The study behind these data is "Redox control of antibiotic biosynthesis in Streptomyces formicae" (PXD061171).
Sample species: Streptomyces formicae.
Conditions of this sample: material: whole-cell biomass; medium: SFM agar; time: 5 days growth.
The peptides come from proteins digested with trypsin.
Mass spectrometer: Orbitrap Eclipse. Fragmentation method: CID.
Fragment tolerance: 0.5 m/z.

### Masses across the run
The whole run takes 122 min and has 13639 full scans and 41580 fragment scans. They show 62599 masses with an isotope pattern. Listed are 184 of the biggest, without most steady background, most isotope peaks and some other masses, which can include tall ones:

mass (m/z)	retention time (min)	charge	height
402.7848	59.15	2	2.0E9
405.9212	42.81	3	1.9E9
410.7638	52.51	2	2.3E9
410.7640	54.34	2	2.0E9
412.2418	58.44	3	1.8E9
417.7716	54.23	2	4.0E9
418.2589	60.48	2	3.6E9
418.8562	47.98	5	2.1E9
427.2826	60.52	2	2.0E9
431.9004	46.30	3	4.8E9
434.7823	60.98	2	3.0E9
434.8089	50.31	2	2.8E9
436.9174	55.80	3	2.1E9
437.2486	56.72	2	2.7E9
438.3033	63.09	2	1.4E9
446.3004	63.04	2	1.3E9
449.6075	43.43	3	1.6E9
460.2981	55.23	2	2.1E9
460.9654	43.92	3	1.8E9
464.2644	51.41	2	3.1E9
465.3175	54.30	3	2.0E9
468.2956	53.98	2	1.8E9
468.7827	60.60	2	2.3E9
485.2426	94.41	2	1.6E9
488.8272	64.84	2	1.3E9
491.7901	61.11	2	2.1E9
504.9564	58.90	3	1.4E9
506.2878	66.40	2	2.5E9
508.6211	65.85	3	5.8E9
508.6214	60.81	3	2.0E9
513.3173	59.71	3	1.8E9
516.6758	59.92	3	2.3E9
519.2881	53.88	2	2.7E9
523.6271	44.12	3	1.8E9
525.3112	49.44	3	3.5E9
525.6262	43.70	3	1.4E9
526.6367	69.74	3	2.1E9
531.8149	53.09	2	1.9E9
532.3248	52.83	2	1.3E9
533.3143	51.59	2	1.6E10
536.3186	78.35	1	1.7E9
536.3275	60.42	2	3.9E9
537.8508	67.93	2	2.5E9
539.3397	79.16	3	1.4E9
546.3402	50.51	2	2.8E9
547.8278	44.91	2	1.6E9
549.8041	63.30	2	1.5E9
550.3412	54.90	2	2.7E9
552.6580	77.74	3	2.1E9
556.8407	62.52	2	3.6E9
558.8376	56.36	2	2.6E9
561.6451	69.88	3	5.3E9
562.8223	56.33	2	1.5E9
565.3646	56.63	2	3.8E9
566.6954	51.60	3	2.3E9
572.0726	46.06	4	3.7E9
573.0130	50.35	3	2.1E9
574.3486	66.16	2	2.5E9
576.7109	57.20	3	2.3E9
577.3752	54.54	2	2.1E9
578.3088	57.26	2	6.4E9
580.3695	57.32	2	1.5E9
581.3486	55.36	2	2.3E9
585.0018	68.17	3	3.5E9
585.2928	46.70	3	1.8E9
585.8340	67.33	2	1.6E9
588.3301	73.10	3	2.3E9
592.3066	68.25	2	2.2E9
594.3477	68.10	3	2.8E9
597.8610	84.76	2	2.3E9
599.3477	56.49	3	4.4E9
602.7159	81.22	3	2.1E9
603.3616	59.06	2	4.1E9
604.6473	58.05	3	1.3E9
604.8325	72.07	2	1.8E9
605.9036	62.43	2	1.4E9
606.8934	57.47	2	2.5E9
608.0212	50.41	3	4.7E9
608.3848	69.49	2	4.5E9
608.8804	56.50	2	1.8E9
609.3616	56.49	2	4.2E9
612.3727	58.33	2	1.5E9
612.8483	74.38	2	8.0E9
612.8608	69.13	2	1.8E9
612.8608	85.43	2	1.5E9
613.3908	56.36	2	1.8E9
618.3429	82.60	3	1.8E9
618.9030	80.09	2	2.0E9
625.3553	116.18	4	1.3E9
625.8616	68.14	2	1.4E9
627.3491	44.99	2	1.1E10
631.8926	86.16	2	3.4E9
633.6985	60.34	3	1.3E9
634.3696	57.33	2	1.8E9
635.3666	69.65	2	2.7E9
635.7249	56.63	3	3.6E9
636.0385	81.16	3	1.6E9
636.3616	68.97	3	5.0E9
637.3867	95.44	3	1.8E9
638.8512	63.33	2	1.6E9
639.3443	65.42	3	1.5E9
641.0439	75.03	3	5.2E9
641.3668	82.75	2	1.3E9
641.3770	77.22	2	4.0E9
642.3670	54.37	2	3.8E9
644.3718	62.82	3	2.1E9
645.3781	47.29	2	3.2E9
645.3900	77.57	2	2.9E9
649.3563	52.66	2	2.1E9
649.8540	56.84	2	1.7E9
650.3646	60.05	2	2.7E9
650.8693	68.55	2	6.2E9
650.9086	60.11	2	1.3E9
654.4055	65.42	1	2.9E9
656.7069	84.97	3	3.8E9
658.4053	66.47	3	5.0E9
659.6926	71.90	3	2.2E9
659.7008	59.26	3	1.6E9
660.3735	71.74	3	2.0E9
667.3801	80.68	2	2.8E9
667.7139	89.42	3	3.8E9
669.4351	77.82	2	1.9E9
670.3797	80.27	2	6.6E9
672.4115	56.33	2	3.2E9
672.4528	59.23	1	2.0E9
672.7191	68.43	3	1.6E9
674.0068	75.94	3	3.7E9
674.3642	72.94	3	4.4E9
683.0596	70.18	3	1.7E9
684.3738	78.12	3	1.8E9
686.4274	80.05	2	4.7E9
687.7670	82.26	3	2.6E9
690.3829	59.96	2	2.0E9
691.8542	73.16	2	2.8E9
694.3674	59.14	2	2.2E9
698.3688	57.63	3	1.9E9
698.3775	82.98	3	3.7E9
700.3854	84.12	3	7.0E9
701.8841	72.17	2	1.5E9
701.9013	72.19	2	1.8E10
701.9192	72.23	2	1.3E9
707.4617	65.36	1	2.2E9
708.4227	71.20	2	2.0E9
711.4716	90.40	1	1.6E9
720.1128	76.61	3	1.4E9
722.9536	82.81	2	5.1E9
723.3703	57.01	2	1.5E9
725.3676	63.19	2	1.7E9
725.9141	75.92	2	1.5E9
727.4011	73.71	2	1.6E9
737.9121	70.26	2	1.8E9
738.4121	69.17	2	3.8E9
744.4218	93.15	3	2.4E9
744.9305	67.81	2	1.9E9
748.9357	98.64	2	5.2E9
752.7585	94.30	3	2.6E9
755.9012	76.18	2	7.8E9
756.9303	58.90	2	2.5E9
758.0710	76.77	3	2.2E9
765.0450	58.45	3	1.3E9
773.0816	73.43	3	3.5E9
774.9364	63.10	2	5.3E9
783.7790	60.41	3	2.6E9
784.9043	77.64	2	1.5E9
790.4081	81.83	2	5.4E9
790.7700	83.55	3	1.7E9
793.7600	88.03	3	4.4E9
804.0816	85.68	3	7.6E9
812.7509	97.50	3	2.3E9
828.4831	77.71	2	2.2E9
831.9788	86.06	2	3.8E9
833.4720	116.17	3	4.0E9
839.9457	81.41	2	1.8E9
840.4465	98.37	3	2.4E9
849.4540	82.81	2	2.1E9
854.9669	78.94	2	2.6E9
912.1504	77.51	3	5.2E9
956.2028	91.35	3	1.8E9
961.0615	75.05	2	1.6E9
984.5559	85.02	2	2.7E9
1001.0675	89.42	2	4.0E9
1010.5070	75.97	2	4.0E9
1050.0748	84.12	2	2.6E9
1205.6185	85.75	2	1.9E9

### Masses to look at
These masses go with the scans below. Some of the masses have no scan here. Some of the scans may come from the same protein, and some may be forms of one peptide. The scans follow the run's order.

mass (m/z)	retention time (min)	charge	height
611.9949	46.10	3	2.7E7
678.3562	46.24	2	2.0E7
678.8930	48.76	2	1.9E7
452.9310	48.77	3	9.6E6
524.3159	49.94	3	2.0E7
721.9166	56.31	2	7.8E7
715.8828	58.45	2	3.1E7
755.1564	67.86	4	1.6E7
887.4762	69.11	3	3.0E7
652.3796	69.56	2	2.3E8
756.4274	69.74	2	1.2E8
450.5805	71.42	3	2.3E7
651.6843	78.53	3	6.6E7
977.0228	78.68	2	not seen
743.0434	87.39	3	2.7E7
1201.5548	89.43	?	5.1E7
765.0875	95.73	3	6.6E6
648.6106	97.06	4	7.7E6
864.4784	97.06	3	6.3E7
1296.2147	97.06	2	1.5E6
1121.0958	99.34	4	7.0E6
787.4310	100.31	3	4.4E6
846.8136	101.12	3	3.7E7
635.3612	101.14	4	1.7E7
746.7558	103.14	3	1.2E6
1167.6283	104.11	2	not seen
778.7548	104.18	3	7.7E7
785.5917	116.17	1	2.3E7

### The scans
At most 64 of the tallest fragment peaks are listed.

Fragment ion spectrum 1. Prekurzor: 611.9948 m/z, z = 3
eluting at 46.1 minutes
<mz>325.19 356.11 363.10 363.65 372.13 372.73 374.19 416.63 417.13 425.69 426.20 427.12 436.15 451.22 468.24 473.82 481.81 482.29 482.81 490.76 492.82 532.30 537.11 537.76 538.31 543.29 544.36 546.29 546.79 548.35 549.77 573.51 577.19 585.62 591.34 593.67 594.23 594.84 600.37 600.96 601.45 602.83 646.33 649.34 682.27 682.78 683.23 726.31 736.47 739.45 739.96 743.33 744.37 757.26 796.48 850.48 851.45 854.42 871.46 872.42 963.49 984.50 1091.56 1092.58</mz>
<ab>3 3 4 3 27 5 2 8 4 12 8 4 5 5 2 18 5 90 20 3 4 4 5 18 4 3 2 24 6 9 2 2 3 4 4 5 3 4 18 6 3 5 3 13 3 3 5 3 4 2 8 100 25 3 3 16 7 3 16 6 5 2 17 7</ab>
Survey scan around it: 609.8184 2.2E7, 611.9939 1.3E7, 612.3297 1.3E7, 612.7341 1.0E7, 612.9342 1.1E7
Matched peaks: 372.13 [y7++]; 374.19 [y3+]; 425.69 [b6++]; 482.29 [b7++]; 492.82 [y9++]; 532.30 [y5+]; 537.76 [b8-H2O++ or b8-NH3++]; 546.29 [b8++]; 548.35 [b3+]; 549.77 [y10++]; 646.33 [y6+]; 649.34 [b4+]; 736.47 [b5+]; 743.33 [y7+]; 744.37 [y7+ M+1]; 850.48 [b6+]; 851.45 [b6+ M+1]; 871.46 [y8+]; 872.42 [y8+ M+1]; 963.49 [b7+]; 984.50 [y9+]; 1091.56 [b8+]; 1092.58 [b8+ M+1]
Best match: (tmtpro)-GSVTSNLQPNGTAQR (99%)

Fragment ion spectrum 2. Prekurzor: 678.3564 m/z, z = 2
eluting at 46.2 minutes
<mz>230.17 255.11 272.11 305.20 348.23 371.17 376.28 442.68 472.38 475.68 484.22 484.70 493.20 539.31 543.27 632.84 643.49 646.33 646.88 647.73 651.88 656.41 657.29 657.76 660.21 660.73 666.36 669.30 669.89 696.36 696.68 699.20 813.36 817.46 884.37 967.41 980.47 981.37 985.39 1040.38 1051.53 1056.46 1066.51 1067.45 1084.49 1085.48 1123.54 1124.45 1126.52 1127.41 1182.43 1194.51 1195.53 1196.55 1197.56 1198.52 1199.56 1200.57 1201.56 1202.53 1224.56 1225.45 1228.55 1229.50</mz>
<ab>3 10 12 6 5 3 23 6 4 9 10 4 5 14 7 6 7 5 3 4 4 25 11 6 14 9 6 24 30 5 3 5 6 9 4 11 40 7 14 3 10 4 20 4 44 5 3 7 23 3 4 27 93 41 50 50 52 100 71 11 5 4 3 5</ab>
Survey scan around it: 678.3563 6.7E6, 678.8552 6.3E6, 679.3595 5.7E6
Matched peaks: 255.11 [y2-NH3+]; 272.11 [y2+]; 348.23 [a1+]; 371.17 [y3+]; 376.28 [b1+]; 472.38 [y4+]; 539.31 [b2+]; 543.27 [y5+]; 657.29 [y6+]; 669.30 [precursor-H2O++]; 699.20 [b3+]; 813.36 [b4+]; 817.46 [y7+]; 884.37 [b5+]; 967.41 [b6-H2O+]; 980.47 [y8+]; 981.37 [y8+ M+1]; 985.39 [b6+]; 1056.46 [a7+]; 1066.51 [b7-H2O+]; 1084.49 [b7+]; 1085.48 [b7+ M+1]
Best match: (tmtpro)-AYC(cam)NATVPR (99%)

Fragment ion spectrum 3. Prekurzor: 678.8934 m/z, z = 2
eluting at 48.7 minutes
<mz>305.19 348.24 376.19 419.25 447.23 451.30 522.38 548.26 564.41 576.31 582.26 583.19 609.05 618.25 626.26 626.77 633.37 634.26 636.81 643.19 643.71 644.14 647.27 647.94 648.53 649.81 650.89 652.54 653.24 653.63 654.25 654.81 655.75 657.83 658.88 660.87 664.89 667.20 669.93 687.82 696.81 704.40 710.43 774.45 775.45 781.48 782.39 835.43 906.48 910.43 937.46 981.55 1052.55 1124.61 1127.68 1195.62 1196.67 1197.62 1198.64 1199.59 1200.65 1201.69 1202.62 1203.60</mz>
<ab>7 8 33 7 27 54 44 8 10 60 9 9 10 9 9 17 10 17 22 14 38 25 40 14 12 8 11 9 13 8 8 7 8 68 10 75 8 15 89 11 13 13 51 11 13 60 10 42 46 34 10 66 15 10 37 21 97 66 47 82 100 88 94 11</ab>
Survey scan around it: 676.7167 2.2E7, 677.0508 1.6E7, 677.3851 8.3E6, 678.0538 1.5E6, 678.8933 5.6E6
Matched peaks: 348.24 [a1+]; 376.19 [b1+]; 419.25 [a2+]; 447.23 [b2+]; 451.30 [y1+]; 522.38 [y2+]; 548.26 [a3+]; 576.31 [b3+]; 647.27 [b4+]; 669.93 [precursor-H2O++]; 704.40 [b5+]; 710.43 [y4+]; 781.48 [y5+]; 782.39 [y5+ M+1]; 835.43 [b6+]; 906.48 [b7+]; 910.43 [y6+]; 981.55 [y7+]
Best match: (tmtpro)-AAEAGMAK(tmtpro) (99%)

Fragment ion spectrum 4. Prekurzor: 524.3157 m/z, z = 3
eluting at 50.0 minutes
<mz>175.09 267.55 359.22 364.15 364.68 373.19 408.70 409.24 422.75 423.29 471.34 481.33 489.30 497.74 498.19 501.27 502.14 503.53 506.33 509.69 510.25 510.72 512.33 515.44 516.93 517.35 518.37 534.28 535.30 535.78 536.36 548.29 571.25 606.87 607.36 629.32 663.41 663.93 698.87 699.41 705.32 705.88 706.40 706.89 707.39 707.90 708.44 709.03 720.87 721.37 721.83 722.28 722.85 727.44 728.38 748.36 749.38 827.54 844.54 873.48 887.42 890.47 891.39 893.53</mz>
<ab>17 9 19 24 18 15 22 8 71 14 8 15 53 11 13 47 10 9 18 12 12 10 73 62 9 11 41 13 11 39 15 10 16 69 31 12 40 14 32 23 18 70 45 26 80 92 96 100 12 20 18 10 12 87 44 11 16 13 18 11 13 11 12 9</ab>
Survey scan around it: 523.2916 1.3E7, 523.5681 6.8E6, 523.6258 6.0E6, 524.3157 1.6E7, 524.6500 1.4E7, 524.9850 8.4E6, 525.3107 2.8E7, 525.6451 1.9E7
Matched peaks: 175.09 [y1+]; 359.22 [y3+]; 373.19 [b4++]; 422.75 [b5++]; 471.34 [b6++]; 501.27 [y5+]; 502.14 [y5+ M+1]; 535.78 [b7++]; 571.25 [b8++]; 606.87 [b9++]; 629.32 [b3-NH3+]; 663.41 [b10++]; 698.87 [b11++]; 727.44 [y7+]; 728.38 [y7+ M+1]; 827.54 [b5-NH3+]; 844.54 [b5+]
Best match: (tmtpro)-RGQVVPEAAIAR (99%)

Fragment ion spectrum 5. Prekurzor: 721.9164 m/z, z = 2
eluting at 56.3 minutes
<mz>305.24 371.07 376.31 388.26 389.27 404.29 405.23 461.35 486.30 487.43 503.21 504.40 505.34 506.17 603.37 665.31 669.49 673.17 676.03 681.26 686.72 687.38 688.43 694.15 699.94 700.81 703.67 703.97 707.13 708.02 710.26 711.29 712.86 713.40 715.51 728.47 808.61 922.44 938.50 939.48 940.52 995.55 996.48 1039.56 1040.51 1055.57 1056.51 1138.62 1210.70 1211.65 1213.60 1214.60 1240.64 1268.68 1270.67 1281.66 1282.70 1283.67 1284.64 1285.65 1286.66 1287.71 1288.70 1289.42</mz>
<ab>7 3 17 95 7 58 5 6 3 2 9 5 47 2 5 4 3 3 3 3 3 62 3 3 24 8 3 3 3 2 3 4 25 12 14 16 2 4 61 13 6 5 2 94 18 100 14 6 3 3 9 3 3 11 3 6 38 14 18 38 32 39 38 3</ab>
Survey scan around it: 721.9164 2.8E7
Matched peaks: 376.31 [a1+]; 388.26 [y4+]; 389.27 [y4+ M+1]; 404.29 [b1+]; 405.23 [b1+ M+1]; 486.30 [y5-NH3+]; 503.21 [y5+]; 505.34 [b2+]; 506.17 [b2+ M+1]; 711.29 [y7-NH3+]; 712.86 [precursor-H2O++]; 715.51 [b4+]; 728.47 [y7+]; 938.50 [y9+]; 939.48 [y9+ M+1]; 1039.56 [y10+]; 1040.51 [y10+ M+1]; 1055.57 [b7+]; 1056.51 [b7+ M+1]; 1268.68 [b10+]
Best match: (tmtpro)-VTPLPQDGGVR (99%)

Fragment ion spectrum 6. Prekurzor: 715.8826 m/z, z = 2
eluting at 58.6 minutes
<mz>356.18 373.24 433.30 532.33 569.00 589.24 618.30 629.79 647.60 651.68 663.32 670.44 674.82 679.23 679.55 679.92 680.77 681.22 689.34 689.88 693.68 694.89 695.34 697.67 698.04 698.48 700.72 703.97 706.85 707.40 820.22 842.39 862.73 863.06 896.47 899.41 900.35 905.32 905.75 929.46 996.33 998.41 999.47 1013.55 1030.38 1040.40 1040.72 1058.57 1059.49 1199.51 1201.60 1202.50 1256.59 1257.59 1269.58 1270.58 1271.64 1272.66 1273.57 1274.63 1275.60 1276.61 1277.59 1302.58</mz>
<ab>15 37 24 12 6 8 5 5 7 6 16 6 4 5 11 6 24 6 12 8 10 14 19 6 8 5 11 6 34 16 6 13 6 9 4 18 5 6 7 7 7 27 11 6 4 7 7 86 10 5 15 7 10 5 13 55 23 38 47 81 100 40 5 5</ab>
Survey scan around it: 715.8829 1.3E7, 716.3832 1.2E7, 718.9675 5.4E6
Matched peaks: 356.18 [y3-NH3+]; 373.24 [y3+]; 433.30 [b1+]; 532.33 [b2+]; 589.24 [y5+]; 695.34 [b3+]; 706.85 [precursor-H2O++]; 842.39 [b4+]; 899.41 [y7+]; 900.35 [y7+ M+1]; 929.46 [b5+]; 998.41 [y8+]; 999.47 [y8+ M+1]; 1058.57 [b6+]; 1059.49 [b6+ M+1]; 1256.59 [b8+]; 1257.59 [b8+ M+1]
Best match: (tmtpro)-QVYFSEPTR (99%)

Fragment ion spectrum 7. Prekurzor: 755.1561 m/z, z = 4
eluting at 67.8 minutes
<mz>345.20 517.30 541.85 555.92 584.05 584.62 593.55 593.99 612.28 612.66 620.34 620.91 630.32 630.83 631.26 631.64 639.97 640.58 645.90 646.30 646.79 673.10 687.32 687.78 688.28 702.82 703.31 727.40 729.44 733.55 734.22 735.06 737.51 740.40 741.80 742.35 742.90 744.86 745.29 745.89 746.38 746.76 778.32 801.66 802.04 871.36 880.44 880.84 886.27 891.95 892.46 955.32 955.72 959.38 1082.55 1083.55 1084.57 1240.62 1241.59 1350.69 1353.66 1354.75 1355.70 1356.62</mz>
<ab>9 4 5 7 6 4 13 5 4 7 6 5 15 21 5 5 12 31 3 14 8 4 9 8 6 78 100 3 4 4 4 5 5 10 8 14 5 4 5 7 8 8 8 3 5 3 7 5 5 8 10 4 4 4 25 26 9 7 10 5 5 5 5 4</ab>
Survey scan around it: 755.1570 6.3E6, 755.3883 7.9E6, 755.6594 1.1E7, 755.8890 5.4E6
Matched peaks: 345.20 [y3+]; 517.30 [y5+]; 593.55 [b14+++]; 620.91 [y13++]; 630.83 [b9++]; 646.30 [b16+++]; 687.32 [y7+]; 1082.55 [y11+]; 1240.62 [y13+]; 1241.59 [b9-H2O+]; 1353.66 [y14+]; 1354.75 [y14+ M+1]
Best match: (tmtpro)-DRPTVLTGDNHPGIGTPGLQAVGDGLR (65%)

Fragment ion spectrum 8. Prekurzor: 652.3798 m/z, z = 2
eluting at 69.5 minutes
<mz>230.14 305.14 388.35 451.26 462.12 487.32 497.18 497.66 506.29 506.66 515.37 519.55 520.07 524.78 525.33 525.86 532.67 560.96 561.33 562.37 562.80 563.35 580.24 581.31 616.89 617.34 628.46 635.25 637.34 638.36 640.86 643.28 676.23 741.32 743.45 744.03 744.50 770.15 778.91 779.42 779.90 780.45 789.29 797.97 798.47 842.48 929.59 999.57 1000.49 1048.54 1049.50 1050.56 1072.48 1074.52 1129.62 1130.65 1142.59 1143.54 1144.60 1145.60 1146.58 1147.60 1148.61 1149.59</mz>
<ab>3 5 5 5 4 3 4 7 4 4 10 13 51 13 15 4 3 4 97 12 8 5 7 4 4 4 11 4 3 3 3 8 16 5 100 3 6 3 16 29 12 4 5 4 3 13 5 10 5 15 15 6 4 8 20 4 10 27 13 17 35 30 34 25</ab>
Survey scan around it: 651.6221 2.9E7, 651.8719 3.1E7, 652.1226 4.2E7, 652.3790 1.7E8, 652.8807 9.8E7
Matched peaks: 462.12 [y4+]; 487.32 [a2+]; 515.37 [b2+]; 561.33 [y5+]; 562.37 [y5+ M+1]; 628.46 [b3+]; 676.23 [y6+]; 743.45 [b4+]; 842.48 [b5+]; 929.59 [b6+]; 1129.62 [b8+]; 1130.65 [b8+ M+1]
Best match: (tmtpro)-PLLDVSAER (99%)

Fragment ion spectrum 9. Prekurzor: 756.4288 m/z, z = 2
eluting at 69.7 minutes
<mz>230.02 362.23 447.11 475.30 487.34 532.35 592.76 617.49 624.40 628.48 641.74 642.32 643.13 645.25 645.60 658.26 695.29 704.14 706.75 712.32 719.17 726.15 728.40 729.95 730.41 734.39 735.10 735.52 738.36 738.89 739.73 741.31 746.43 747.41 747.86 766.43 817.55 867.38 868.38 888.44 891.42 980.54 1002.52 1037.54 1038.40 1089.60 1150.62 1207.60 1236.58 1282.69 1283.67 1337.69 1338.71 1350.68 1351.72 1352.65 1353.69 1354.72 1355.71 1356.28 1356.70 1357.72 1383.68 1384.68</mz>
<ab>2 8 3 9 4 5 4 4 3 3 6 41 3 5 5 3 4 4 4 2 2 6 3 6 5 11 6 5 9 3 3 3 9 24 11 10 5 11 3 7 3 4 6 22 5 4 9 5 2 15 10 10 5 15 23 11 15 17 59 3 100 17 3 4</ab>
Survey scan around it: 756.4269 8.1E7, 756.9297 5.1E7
Matched peaks: 362.23 [b1+]; 475.30 [b2+]; 532.35 [b3+]; 617.49 [a4+]; 624.40 [y5+]; 695.29 [y6+]; 728.40 [b5-H2O+]; 746.43 [b5+]; 747.41 [precursor-H2O++]; 766.43 [y7+]; 817.55 [b6+]; 867.38 [y8+]; 868.38 [y8+ M+1]; 888.44 [b7+]; 980.54 [y9+]; 1002.52 [b8+]; 1037.54 [y10+]; 1038.40 [y10+ M+1]; 1089.60 [b9+]; 1150.62 [y11+]; 1236.58 [b10+]; 1337.69 [b11+]; 1338.71 [b11+ M+1]
Best match: (tmtpro)-GLGLTAANSFTR (99%)

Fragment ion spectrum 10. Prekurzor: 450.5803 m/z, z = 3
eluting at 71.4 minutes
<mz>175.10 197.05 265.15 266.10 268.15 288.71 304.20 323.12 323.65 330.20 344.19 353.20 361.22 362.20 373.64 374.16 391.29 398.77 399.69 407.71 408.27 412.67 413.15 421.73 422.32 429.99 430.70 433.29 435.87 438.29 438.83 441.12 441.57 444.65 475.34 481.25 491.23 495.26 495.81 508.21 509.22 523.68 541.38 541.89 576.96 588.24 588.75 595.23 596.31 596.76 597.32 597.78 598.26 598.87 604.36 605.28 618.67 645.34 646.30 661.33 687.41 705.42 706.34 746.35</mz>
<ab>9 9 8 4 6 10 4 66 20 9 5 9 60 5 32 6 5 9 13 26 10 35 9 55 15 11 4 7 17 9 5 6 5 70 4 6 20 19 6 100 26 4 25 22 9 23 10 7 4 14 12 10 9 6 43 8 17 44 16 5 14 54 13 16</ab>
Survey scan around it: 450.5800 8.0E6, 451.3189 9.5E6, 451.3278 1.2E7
Matched peaks: 175.10 [y1+]; 304.20 [y2+]; 323.12 [y5++]; 344.19 [y3-NH3+]; 361.22 [y3+]; 362.20 [y3+ M+1]; 373.64 [y6++]; 421.73 [b4++]; 444.65 [precursor-H2O+++]; 491.23 [b1+ or y4-NH3+]; 495.26 [b5++]; 508.21 [y4+]; 509.22 [y4+ M+1]; 588.24 [b7++]; 604.36 [b2+]; 605.28 [b2+ M+1]; 645.34 [y5+]; 646.30 [y5+ M+1]; 687.41 [b3-H2O+]; 705.42 [b3+]; 706.34 [b3+ M+1]; 746.35 [y6+]
Best match: (tmtpro)-WLTHFGER (99%)

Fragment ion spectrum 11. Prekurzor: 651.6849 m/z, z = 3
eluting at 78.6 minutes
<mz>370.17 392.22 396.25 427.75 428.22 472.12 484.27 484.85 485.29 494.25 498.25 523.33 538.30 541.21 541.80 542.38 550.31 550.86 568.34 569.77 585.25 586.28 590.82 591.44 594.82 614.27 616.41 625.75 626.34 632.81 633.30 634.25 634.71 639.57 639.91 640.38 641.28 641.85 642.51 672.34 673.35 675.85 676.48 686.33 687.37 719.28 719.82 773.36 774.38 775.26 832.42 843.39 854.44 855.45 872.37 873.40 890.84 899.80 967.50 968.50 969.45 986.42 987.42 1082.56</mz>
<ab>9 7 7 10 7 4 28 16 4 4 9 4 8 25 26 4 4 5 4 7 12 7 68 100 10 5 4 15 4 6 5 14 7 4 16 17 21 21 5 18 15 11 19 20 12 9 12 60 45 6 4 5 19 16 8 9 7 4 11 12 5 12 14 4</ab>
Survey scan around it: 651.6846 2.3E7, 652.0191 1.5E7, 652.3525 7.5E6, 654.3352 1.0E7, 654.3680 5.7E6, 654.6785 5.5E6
Matched peaks: 370.17 [y3+]; 427.75 [y8-H2O++ or b5++]; 498.25 [y4+]; 523.33 [b2+]; 541.21 [b7++ or y10-H2O++]; 550.31 [y10++]; 585.25 [y5+]; 590.82 [b8++]; 634.25 [y12++]; 641.85 [b9++]; 672.34 [y6+]; 675.85 [b10-H2O++]; 686.33 [b3+]; 773.36 [y7+]; 854.44 [b5+]; 872.37 [y8+]; 967.50 [b6+]; 986.42 [y9+]; 1082.56 [y10-NH3+]
Best match: (tmtpro)-FAYPAINVTSSQTLH (99%)

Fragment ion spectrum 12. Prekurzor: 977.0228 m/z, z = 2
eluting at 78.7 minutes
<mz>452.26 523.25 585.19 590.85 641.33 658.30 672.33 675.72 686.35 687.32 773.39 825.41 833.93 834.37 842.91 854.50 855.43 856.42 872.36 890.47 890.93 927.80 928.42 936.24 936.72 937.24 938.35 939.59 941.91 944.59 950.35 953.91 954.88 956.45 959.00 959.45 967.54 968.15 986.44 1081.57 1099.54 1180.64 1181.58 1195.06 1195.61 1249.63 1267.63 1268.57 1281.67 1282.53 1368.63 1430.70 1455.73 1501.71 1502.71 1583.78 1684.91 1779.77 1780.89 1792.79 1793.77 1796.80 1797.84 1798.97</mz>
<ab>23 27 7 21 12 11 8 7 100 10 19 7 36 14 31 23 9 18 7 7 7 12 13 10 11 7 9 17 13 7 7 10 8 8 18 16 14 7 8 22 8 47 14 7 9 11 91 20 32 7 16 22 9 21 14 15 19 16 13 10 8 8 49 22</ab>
Same neutral mass as scan 11, in a different charge state and at about the same time. Recurring here: that scan's b3+, b5+, b6+, y5+, y6+, y7+, y8+ and y9+.
Matched peaks: 452.26 [b1+]; 523.25 [b2+]; 585.19 [y5+]; 658.30 [a3+]; 672.33 [y6+]; 686.35 [b3+]; 687.32 [b3+ M+1]; 773.39 [y7+]; 854.50 [b5+]; 872.36 [y8+]; 939.59 [a6+]; 967.54 [b6+]; 968.15 [precursor-H2O++]; 986.44 [y9+]; 1081.57 [b7+]; 1099.54 [y10+]; 1180.64 [b8+]; 1181.58 [b8+ M+1]; 1249.63 [y12-H2O+]; 1267.63 [y12+]; 1268.57 [y12+ M+1]; 1281.67 [b9+]; 1282.53 [b9+ M+1]; 1368.63 [b10+]; 1430.70 [y13+]; 1455.73 [b11+]; 1501.71 [y14+]; 1502.71 [y14+ M+1]; 1583.78 [b12+]; 1684.91 [b13+]; 1797.84 [b14+]; 1798.97 [b14+ M+1]
Best match: (tmtpro)-FAYPAINVTSSQTLH (99%)

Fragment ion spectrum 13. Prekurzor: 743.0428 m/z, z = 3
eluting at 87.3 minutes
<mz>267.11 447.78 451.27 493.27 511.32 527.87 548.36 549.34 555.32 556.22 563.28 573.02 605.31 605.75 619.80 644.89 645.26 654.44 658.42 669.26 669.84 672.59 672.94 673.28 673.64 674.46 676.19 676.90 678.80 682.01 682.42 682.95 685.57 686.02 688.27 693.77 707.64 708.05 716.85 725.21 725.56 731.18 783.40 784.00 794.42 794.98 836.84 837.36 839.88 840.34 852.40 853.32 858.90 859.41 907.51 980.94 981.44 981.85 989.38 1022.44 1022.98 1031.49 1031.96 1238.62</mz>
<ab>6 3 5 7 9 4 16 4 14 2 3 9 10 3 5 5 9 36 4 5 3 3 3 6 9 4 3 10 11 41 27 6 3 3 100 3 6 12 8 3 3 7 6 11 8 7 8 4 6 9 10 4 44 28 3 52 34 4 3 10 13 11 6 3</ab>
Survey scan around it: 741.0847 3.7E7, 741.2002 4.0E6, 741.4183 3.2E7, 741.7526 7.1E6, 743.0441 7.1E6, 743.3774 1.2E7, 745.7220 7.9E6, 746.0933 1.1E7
Matched peaks: 267.11 [y2+]; 447.78 [b5++]; 493.27 [y4-H2O+]; 511.32 [y4+]; 527.87 [b6++]; 555.32 [b2+]; 556.22 [b2+ M+1]; 573.02 [b12+++]; 619.80 [b8++]; 654.44 [b14+++]; 688.27 [b9++ or b15+++]; 794.42 [b11++]; 836.84 [y14++]; 852.40 [y7+]; 853.32 [y7+ M+1]; 858.90 [b12++]; 907.51 [b13++]; 980.94 [b14++]; 989.38 [y8+]; 1022.44 [b15-H2O++]; 1031.49 [b15++]; 1238.62 [b8+]
Best match: (tmtpro)-IHPELC(cam)ALHPDEPFTF (99%)

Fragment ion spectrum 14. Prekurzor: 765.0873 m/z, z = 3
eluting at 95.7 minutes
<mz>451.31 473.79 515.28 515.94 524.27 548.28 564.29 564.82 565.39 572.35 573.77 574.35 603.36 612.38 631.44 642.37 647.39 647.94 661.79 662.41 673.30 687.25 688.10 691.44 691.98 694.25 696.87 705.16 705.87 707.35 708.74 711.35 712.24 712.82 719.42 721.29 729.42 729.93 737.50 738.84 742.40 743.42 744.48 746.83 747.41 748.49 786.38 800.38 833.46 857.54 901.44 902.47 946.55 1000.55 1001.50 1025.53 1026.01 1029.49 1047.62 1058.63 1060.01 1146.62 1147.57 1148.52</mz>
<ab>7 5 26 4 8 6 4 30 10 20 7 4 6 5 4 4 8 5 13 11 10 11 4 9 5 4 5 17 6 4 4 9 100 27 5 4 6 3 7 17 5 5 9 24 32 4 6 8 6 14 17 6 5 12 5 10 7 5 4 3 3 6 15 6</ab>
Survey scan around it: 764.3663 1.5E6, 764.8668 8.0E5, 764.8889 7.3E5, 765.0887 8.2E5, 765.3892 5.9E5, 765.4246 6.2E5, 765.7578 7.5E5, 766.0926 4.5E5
Matched peaks: 524.27 [b7++ or y13-H2O+++]; 564.82 [b8-H2O++]; 572.35 [y4+ or b3-H2O+]; 647.39 [b9++]; 687.25 [y5+]; 688.10 [y5+ M+1]; 696.87 [b10++]; 747.41 [b11++]; 800.38 [y6+]; 833.46 [b5+]; 901.44 [y7+]; 902.47 [y7+ M+1]; 946.55 [b6+]; 1000.55 [y8+]; 1001.50 [y8+ M+1]; 1047.62 [b7+]; 1060.01 [b16++]; 1146.62 [b8+]; 1147.57 [y9+]; 1148.52 [y9+ M+1]
Best match: (tmtpro)-ALTDQLTVFVTIDPYHR (99%)

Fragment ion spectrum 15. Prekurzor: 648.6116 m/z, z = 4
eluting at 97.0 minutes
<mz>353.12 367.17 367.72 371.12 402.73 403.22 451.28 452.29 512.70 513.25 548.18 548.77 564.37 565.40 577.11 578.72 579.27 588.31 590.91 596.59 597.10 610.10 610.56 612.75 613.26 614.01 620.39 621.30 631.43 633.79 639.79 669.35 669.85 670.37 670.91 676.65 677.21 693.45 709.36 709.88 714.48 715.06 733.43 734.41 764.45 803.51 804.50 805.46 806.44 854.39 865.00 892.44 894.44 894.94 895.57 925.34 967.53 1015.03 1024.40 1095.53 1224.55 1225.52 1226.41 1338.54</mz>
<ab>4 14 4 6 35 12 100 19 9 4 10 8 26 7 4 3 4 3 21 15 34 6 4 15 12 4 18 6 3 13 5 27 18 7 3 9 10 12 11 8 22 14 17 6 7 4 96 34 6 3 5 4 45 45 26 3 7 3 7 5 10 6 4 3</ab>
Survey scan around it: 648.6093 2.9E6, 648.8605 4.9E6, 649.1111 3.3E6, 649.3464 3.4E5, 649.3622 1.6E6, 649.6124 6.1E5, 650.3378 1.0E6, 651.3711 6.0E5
Matched peaks: 402.73 [b5++]; 451.28 [y1+]; 452.29 [y1+ M+1]; 564.37 [y2+]; 565.40 [y2+ M+1]; 620.39 [b3+]; 621.30 [b3+ M+1]; 693.45 [y3+]; 709.36 [y10++]; 733.43 [b4+]; 734.41 [b4+ M+1]; 764.45 [y4+]; 804.50 [b5+]; 805.46 [b5+ M+1]; 865.00 [b14++]; 894.94 [y14++]
Best match: (tmtpro)-VSELAPGSEPWEAAVAELK(tmtpro) (90%)

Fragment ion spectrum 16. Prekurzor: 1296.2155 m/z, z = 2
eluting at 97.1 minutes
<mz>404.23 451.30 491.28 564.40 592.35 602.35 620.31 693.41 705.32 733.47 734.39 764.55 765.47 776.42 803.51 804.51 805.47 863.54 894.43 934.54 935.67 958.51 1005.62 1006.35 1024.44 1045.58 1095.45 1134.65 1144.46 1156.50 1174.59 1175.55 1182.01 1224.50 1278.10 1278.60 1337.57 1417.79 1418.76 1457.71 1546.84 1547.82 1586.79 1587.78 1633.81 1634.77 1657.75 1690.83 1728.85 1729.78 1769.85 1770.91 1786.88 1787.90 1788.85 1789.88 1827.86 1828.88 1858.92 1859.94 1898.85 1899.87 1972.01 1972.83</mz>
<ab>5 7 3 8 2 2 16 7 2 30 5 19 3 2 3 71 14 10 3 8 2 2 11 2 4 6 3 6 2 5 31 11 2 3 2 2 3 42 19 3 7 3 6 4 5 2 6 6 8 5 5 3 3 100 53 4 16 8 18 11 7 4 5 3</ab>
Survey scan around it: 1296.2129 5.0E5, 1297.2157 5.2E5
The same neutral mass as scan 15, at another charge and at about the same time. Shared peaks include scan 15's b3+, b4+, b5+, y1+, y2+, y3+ and y4+.
Matched peaks: 404.23 [b1+]; 451.30 [y1+]; 491.28 [b2+]; 564.40 [y2+]; 592.35 [a3+]; 602.35 [b3-H2O+]; 620.31 [b3+]; 693.41 [y3+]; 733.47 [b4+]; 734.39 [b4+ M+1]; 764.55 [y4+]; 765.47 [y4+ M+1]; 776.42 [a5+]; 804.51 [b5+]; 805.47 [b5+ M+1]; 863.54 [y5+]; 894.43 [y14++]; 934.54 [y6+]; 935.67 [y6+ M+1]; 958.51 [b7+]; 1005.62 [y7+]; 1045.58 [b8+]; 1134.65 [y8+]; 1156.50 [b9-H2O+]; 1174.59 [b9+]; 1175.55 [b9+ M+1]; 1417.79 [y10+]; 1418.76 [y10+ M+1]; 1457.71 [b11+]; 1546.84 [y11+]; 1547.82 [y11+ M+1]; 1586.79 [b12+]; 1587.78 [b12+ M+1]; 1633.81 [y12+]; 1634.77 [y12+ M+1]; 1657.75 [b13+]; 1690.83 [y13+]; 1728.85 [b14+]; 1729.78 [b14+ M+1]; 1769.85 [y14-H2O+]; 1787.90 [y14+]; 1788.85 [y14+ M+1]; 1827.86 [b15+]; 1828.88 [b15+ M+1]; 1858.92 [y15+]; 1859.94 [y15+ M+1]; 1898.85 [b16+]; 1899.87 [b16+ M+1]; 1972.01 [y16+]; 1972.83 [y16+ M+1]
Best match: (tmtpro)-VSELAPGSEPWEAAVAELK(tmtpro) (99%)

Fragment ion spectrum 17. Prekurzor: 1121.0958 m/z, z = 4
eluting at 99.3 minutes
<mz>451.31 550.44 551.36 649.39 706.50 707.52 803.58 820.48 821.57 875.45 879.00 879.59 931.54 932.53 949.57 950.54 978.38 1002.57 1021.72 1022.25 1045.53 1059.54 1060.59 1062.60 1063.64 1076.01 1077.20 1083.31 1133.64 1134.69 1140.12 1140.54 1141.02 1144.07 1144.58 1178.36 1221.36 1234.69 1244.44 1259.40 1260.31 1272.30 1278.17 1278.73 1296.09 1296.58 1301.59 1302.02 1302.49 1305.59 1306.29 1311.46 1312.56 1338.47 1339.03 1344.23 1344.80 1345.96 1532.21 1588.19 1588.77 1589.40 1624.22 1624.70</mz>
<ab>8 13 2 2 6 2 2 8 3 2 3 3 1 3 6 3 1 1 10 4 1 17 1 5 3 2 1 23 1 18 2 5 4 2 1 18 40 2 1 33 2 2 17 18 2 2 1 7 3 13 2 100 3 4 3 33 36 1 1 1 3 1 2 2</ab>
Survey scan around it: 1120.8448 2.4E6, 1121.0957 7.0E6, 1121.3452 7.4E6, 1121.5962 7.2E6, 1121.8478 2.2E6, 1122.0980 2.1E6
Matched peaks: 451.31 [y1+]; 550.44 [y2+]; 551.36 [y2+ M+1]; 706.50 [y4+]; 707.52 [y4+ M+1]; 820.48 [y5+]; 879.00 [b11++]; 932.53 [y6-NH3+]; 949.57 [y6+]; 950.54 [y6+ M+1]; 1021.72 [b24+++]; 1059.54 [b25+++]; 1062.60 [y7+]; 1063.64 [y7+ M+1]; 1083.31 [b26+++]; 1178.36 [b29+++]; 1221.36 [b30+++]; 1234.69 [y9+]; 1259.40 [b31+++]; 1278.17 [b32+++]; 1311.46 [b33+++]; 1344.23 [b34+++]; 1588.77 [b25++]
Best match: (tmtpro)-YGK(tmtpro)PAGSQPFDFVFHGGSGSTAEEIATALENGVVK(tmtpro) picked at isotope +1 (95%)

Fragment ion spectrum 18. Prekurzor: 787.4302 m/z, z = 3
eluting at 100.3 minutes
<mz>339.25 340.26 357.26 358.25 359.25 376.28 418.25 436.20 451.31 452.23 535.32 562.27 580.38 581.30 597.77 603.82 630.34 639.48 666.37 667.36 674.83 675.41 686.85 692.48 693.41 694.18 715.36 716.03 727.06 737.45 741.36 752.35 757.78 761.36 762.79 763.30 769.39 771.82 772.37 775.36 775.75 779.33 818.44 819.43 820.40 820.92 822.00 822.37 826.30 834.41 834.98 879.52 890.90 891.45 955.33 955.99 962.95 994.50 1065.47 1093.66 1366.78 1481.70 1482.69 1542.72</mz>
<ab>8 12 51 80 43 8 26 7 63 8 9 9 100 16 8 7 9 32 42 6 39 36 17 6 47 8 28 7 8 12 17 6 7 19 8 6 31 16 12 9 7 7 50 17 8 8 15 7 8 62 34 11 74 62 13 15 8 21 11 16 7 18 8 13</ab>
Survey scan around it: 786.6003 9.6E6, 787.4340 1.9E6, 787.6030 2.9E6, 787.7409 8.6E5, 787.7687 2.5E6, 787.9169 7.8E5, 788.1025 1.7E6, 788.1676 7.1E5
Matched peaks: 418.25 [b1+]; 451.31 [y1+]; 452.23 [y1+ M+1]; 562.27 [y2-H2O+]; 580.38 [y2+]; 581.30 [y2+ M+1]; 597.77 [b7++]; 639.48 [b8-H2O++]; 674.83 [b9-H2O++]; 693.41 [y3+]; 741.36 [b10++]; 761.36 [b4-H2O+]; 779.33 [b4+]; 834.41 [b11++]; 879.52 [y4+]; 890.90 [b12++]; 955.33 [b13++]; 962.95 [y13-H2O++]; 994.50 [y5+]; 1065.47 [y6+]; 1093.66 [b6+]; 1366.78 [b9+]; 1481.70 [b10+]; 1482.69 [b10+ M+1]
Best match: (tmtpro)-LPTYWQTTADWLEK(tmtpro) (99%)

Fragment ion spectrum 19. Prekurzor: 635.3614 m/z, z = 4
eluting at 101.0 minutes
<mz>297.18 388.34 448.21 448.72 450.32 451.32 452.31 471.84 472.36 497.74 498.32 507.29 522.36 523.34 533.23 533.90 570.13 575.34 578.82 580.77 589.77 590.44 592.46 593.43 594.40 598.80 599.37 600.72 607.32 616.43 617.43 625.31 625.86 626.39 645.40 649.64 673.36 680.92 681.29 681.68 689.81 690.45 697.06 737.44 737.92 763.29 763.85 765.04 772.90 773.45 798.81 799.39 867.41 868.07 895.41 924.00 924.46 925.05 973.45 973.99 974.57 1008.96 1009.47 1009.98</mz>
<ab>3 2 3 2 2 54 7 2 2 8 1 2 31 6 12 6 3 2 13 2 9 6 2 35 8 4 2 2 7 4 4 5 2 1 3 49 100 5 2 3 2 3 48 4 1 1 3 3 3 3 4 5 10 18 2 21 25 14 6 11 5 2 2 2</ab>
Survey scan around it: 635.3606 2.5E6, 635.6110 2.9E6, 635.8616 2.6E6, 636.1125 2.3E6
Matched peaks: 451.32 [y1+]; 452.31 [y1+ M+1]; 522.36 [y2+]; 523.34 [y2+ M+1]; 575.34 [y3-H2O+]; 589.77 [b9++]; 593.43 [y3+]; 594.40 [y3+ M+1]; 645.40 [y9++]; 737.44 [y11++]; 772.90 [y12++]; 867.41 [b14++ or a6+]; 924.00 [b15++]; 973.99 [b16++]
Best match: (tmtpro)-DM(ox)VTGAVALAEFAHIVAAK(tmtpro) (99%)

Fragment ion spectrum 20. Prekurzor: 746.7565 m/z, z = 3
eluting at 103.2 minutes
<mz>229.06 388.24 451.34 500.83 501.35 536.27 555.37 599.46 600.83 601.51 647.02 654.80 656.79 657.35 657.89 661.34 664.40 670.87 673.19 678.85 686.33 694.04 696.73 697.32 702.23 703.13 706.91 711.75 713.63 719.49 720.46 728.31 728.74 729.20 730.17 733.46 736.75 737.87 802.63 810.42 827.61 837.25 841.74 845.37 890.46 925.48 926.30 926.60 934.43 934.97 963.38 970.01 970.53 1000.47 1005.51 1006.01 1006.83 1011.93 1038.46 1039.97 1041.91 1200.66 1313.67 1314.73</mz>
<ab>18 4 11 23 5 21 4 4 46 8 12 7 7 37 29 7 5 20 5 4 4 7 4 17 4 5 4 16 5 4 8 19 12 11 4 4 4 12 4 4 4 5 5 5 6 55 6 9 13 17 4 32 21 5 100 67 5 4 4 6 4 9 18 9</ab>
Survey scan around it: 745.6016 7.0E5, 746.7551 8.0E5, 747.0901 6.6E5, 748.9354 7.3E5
Matched peaks: 229.06 [y2+]; 451.34 [b6++]; 500.83 [b7++]; 501.35 [b2-H2O+]; 536.27 [b8++]; 555.37 [y6+]; 600.83 [b9++]; 657.35 [b10++]; 810.42 [y9-H2O+]; 925.48 [y10+]; 926.30 [y10+ M+1]; 934.97 [b16++]; 970.01 [b17++]; 1000.47 [b7+]; 1005.51 [b18++]; 1038.46 [y11+]; 1200.66 [b9+]; 1313.67 [b10+]; 1314.73 [b10+ M+1]
Best match: (tmtpro)-LTPLDGVAELPEGSLAAAPL (90%)

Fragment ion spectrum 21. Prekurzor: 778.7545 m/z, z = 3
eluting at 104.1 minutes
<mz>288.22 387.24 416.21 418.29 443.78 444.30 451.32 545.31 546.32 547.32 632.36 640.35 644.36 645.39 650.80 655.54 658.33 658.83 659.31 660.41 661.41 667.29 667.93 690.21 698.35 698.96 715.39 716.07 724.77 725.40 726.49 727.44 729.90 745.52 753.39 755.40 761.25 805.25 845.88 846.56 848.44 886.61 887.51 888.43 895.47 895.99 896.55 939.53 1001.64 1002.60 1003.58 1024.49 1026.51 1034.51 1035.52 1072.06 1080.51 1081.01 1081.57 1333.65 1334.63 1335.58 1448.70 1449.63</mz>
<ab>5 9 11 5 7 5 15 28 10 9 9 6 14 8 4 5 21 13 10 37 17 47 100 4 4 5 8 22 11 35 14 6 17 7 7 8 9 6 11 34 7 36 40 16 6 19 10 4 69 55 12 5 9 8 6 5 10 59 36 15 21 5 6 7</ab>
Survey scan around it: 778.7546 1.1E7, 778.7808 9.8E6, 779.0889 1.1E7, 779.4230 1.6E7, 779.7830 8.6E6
Matched peaks: 288.22 [y2+]; 387.24 [y6++ or b4++]; 416.21 [y3+]; 418.29 [b1+]; 545.31 [y4+]; 546.32 [y4+ M+1]; 632.36 [a3+]; 644.36 [y5+]; 650.80 [b9++]; 658.33 [y11-H2O++]; 660.41 [b3+]; 661.41 [b3+ M+1]; 667.29 [y11++]; 715.39 [b10-H2O++]; 724.77 [y12++ or b10++]; 745.52 [a4+]; 755.40 [y6-H2O+]; 845.88 [b12++]; 886.61 [b5+]; 887.51 [y7+]; 888.43 [y7+ M+1]; 895.47 [b13++]; 1001.64 [b6+]; 1002.60 [b6+ M+1]; 1024.49 [b15++]; 1034.51 [y8+]; 1035.52 [y8+ M+1]; 1081.01 [b16++]; 1333.65 [y11+]; 1448.70 [y12+]; 1449.63 [y12+ M+1]
Best match: (tmtpro)-IELLLDPDSFNEVEQLR (99%)

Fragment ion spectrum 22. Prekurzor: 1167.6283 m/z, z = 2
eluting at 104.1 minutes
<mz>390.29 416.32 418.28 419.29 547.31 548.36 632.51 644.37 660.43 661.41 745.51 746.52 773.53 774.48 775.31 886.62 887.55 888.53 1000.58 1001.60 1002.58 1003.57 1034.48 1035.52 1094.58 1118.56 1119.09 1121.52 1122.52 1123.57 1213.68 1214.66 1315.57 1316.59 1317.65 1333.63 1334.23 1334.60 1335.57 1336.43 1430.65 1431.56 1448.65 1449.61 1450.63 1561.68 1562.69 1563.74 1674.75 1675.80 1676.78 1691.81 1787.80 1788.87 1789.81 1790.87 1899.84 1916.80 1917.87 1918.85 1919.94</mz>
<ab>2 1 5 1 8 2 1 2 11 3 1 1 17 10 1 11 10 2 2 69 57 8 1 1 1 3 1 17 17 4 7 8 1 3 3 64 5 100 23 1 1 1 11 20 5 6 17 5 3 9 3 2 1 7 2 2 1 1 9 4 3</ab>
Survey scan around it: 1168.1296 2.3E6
The same neutral mass as scan 21, in a different charge state and at about the same time. Shared peaks include scan 21's b1+, b3+, b5+, b6+, y3+, y5+, y11+ and y12+.
Matched peaks: 390.29 [a1+]; 416.32 [y3+]; 418.28 [b1+]; 419.29 [b1+ M+1]; 547.31 [b2+]; 548.36 [b2+ M+1]; 644.37 [y5+]; 660.43 [b3+]; 661.41 [b3+ M+1]; 773.53 [b4+]; 774.48 [b4+ M+1]; 886.62 [b5+]; 1001.60 [b6+]; 1121.52 [y9+]; 1213.68 [b8+]; 1315.57 [y11-H2O+]; 1316.59 [y11-NH3+]; 1317.65 [y11-NH3+ M+1]; 1333.63 [y11+]; 1430.65 [y12-H2O+]; 1448.65 [y12+]; 1561.68 [y13+]; 1674.75 [y14+]
Best match: (tmtpro)-IELLLDPDSFNEVEQLR (99%)

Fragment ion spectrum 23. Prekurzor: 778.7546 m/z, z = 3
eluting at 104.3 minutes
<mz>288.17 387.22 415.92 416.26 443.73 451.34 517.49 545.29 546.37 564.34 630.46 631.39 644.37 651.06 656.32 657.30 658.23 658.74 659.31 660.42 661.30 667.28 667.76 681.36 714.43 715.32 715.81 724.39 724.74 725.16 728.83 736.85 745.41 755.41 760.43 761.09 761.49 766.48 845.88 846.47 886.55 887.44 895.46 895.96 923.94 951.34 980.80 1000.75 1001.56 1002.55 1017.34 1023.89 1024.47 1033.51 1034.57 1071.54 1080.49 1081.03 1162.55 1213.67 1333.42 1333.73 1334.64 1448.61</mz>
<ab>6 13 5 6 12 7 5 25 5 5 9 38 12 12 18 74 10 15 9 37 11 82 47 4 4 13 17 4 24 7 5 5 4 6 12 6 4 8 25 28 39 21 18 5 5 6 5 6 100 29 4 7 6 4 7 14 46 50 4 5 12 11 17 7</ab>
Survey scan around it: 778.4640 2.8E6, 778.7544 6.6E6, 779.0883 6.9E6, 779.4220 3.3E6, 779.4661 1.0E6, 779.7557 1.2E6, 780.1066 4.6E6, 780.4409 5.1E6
Same neutral mass as scan 22, in a different charge state and at about the same time. Shared peaks include that scan's b3+, b5+, b6+, b8+, y3+, y5+, y11+ and y12+.
Matched peaks: 288.17 [y2+]; 387.22 [y6++ or b4++]; 416.26 [y3+]; 545.29 [y4+]; 546.37 [y4+ M+1]; 644.37 [y5+]; 651.06 [b9++]; 660.42 [b3+]; 661.30 [b3+ M+1]; 667.28 [y11++]; 715.32 [b10-H2O++]; 724.39 [b10++]; 845.88 [b12++]; 886.55 [b5+]; 887.44 [y7+]; 895.46 [b13++]; 1001.56 [b6+]; 1002.55 [b6+ M+1]; 1034.57 [y8+]; 1071.54 [b16-H2O++]; 1081.03 [b16++]; 1213.67 [b8+]; 1333.73 [y11+]; 1448.61 [y12+]
Best match: (tmtpro)-IELLLDPDSFNEVEQLR (99%)

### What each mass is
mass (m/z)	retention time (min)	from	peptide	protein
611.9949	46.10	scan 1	(tmtpro)-GSVTSNLQPNGTAQR	DUF3367 domain-containing protein (A0A291Q6U7)
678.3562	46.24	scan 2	(tmtpro)-AYC(cam)NATVPR	Acetyl-coenzyme A carboxyl transferase alpha chain (A0A291QG11)
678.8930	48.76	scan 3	(tmtpro)-AAEAGMAK(tmtpro)	Fructose-bisphosphate aldolase (A0A291QCC4)
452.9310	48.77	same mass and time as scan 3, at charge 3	(tmtpro)-AAEAGMAK(tmtpro)	Fructose-bisphosphate aldolase (A0A291QCC4)
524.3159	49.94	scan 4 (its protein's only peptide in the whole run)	(tmtpro)-RGQVVPEAAIAR	Putative metal-dependent phosphoesterases (PHP family) (A0A291QFJ5) (rests on one peptide)
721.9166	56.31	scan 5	(tmtpro)-VTPLPQDGGVR	DUF3367 domain-containing protein (A0A291Q6U7)
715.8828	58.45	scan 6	(tmtpro)-QVYFSEPTR	Cyclohexadienyl dehydratase (A0A291Q3A5)
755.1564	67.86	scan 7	(tmtpro)-DRPTVLTGDNHPGIGTPGLQAVGDGLR (uncertain)	DUF3367 domain-containing protein (A0A291Q6U7), if the peptide is right
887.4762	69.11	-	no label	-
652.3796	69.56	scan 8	(tmtpro)-PLLDVSAER	Fructose-bisphosphate aldolase (A0A291QCC4)
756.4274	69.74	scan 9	(tmtpro)-GLGLTAANSFTR	Polysaccharide lyase, family 8 (A0A291QIH0)
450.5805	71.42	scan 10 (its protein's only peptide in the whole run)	(tmtpro)-WLTHFGER	Putative membrane protein (A0A291Q8Y0) (rests on one peptide)
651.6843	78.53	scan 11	(tmtpro)-FAYPAINVTSSQTLH	Fructose-bisphosphate aldolase (A0A291QCC4)
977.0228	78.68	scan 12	(tmtpro)-FAYPAINVTSSQTLH	Fructose-bisphosphate aldolase (A0A291QCC4)
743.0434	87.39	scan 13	(tmtpro)-IHPELC(cam)ALHPDEPFTF	Cyclohexadienyl dehydratase (A0A291Q3A5)
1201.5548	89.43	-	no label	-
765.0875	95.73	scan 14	(tmtpro)-ALTDQLTVFVTIDPYHR	Polysaccharide lyase, family 8 (A0A291QIH0)
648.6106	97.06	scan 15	(tmtpro)-VSELAPGSEPWEAAVAELK(tmtpro)	Uncharacterized protein (A0A291QEZ6)
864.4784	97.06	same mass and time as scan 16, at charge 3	(tmtpro)-VSELAPGSEPWEAAVAELK(tmtpro)	Uncharacterized protein (A0A291QEZ6)
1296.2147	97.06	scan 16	(tmtpro)-VSELAPGSEPWEAAVAELK(tmtpro)	Uncharacterized protein (A0A291QEZ6)
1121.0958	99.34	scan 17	(tmtpro)-YGK(tmtpro)PAGSQPFDFVFHGGSGSTAEEIATALENGVVK(tmtpro) picked at isotope +1	Fructose-bisphosphate aldolase (A0A291QCC4)
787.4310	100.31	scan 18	(tmtpro)-LPTYWQTTADWLEK(tmtpro)	DUF3367 domain-containing protein (A0A291Q6U7)
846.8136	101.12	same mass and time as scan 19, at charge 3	(tmtpro)-DM(ox)VTGAVALAEFAHIVAAK(tmtpro)	Fructose-bisphosphate aldolase (A0A291QCC4)
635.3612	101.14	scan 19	(tmtpro)-DM(ox)VTGAVALAEFAHIVAAK(tmtpro)	Fructose-bisphosphate aldolase (A0A291QCC4)
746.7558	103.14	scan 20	(tmtpro)-LTPLDGVAELPEGSLAAAPL	Uncharacterized protein (A0A291QEZ6)
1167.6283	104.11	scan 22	(tmtpro)-IELLLDPDSFNEVEQLR	Acetyl-coenzyme A carboxyl transferase alpha chain (A0A291QG11)
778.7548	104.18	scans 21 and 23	(tmtpro)-IELLLDPDSFNEVEQLR	Acetyl-coenzyme A carboxyl transferase alpha chain (A0A291QG11)
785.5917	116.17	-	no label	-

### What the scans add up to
- Scans 1, 5 and 18: 3 peptides of DUF3367 domain-containing protein (KY5_2492, A0A291Q6U7). These scans cover residues 442-455, 783-793 and 806-820 of its 1465 residues. Scan 7 may belong here too.
- Scans 2, 21, 22 and 23: 2 peptides of Acetyl-coenzyme A carboxyl transferase alpha chain (KY5_5712, A0A291QG11). These scans cover residues 58-74 and 404-412 of its 533 residues.
- Scans 3, 8, 11, 12, 17 and 19: 5 peptides of Fructose-bisphosphate aldolase (KY5_4254, A0A291QCC4). These scans cover residues 21-35, 67-85, 108-116, 238-272 and 319-326 of its 343 residues.
- Scans 6 and 13: 2 peptides of Cyclohexadienyl dehydratase (KY5_0958c, A0A291Q3A5). These scans cover residues 126-134 and 220-235 of its 275 residues.
- Scans 9 and 14: 2 peptides of Polysaccharide lyase, family 8 (KY5_6364, A0A291QIH0). These scans cover residues 239-255 and 749-760 of its 848 residues.
- Scans 15, 16 and 20: 2 peptides of Uncharacterized protein (KY5_5263c, A0A291QEZ6). These scans cover residues 84-102 and 127-146 of its 170 residues.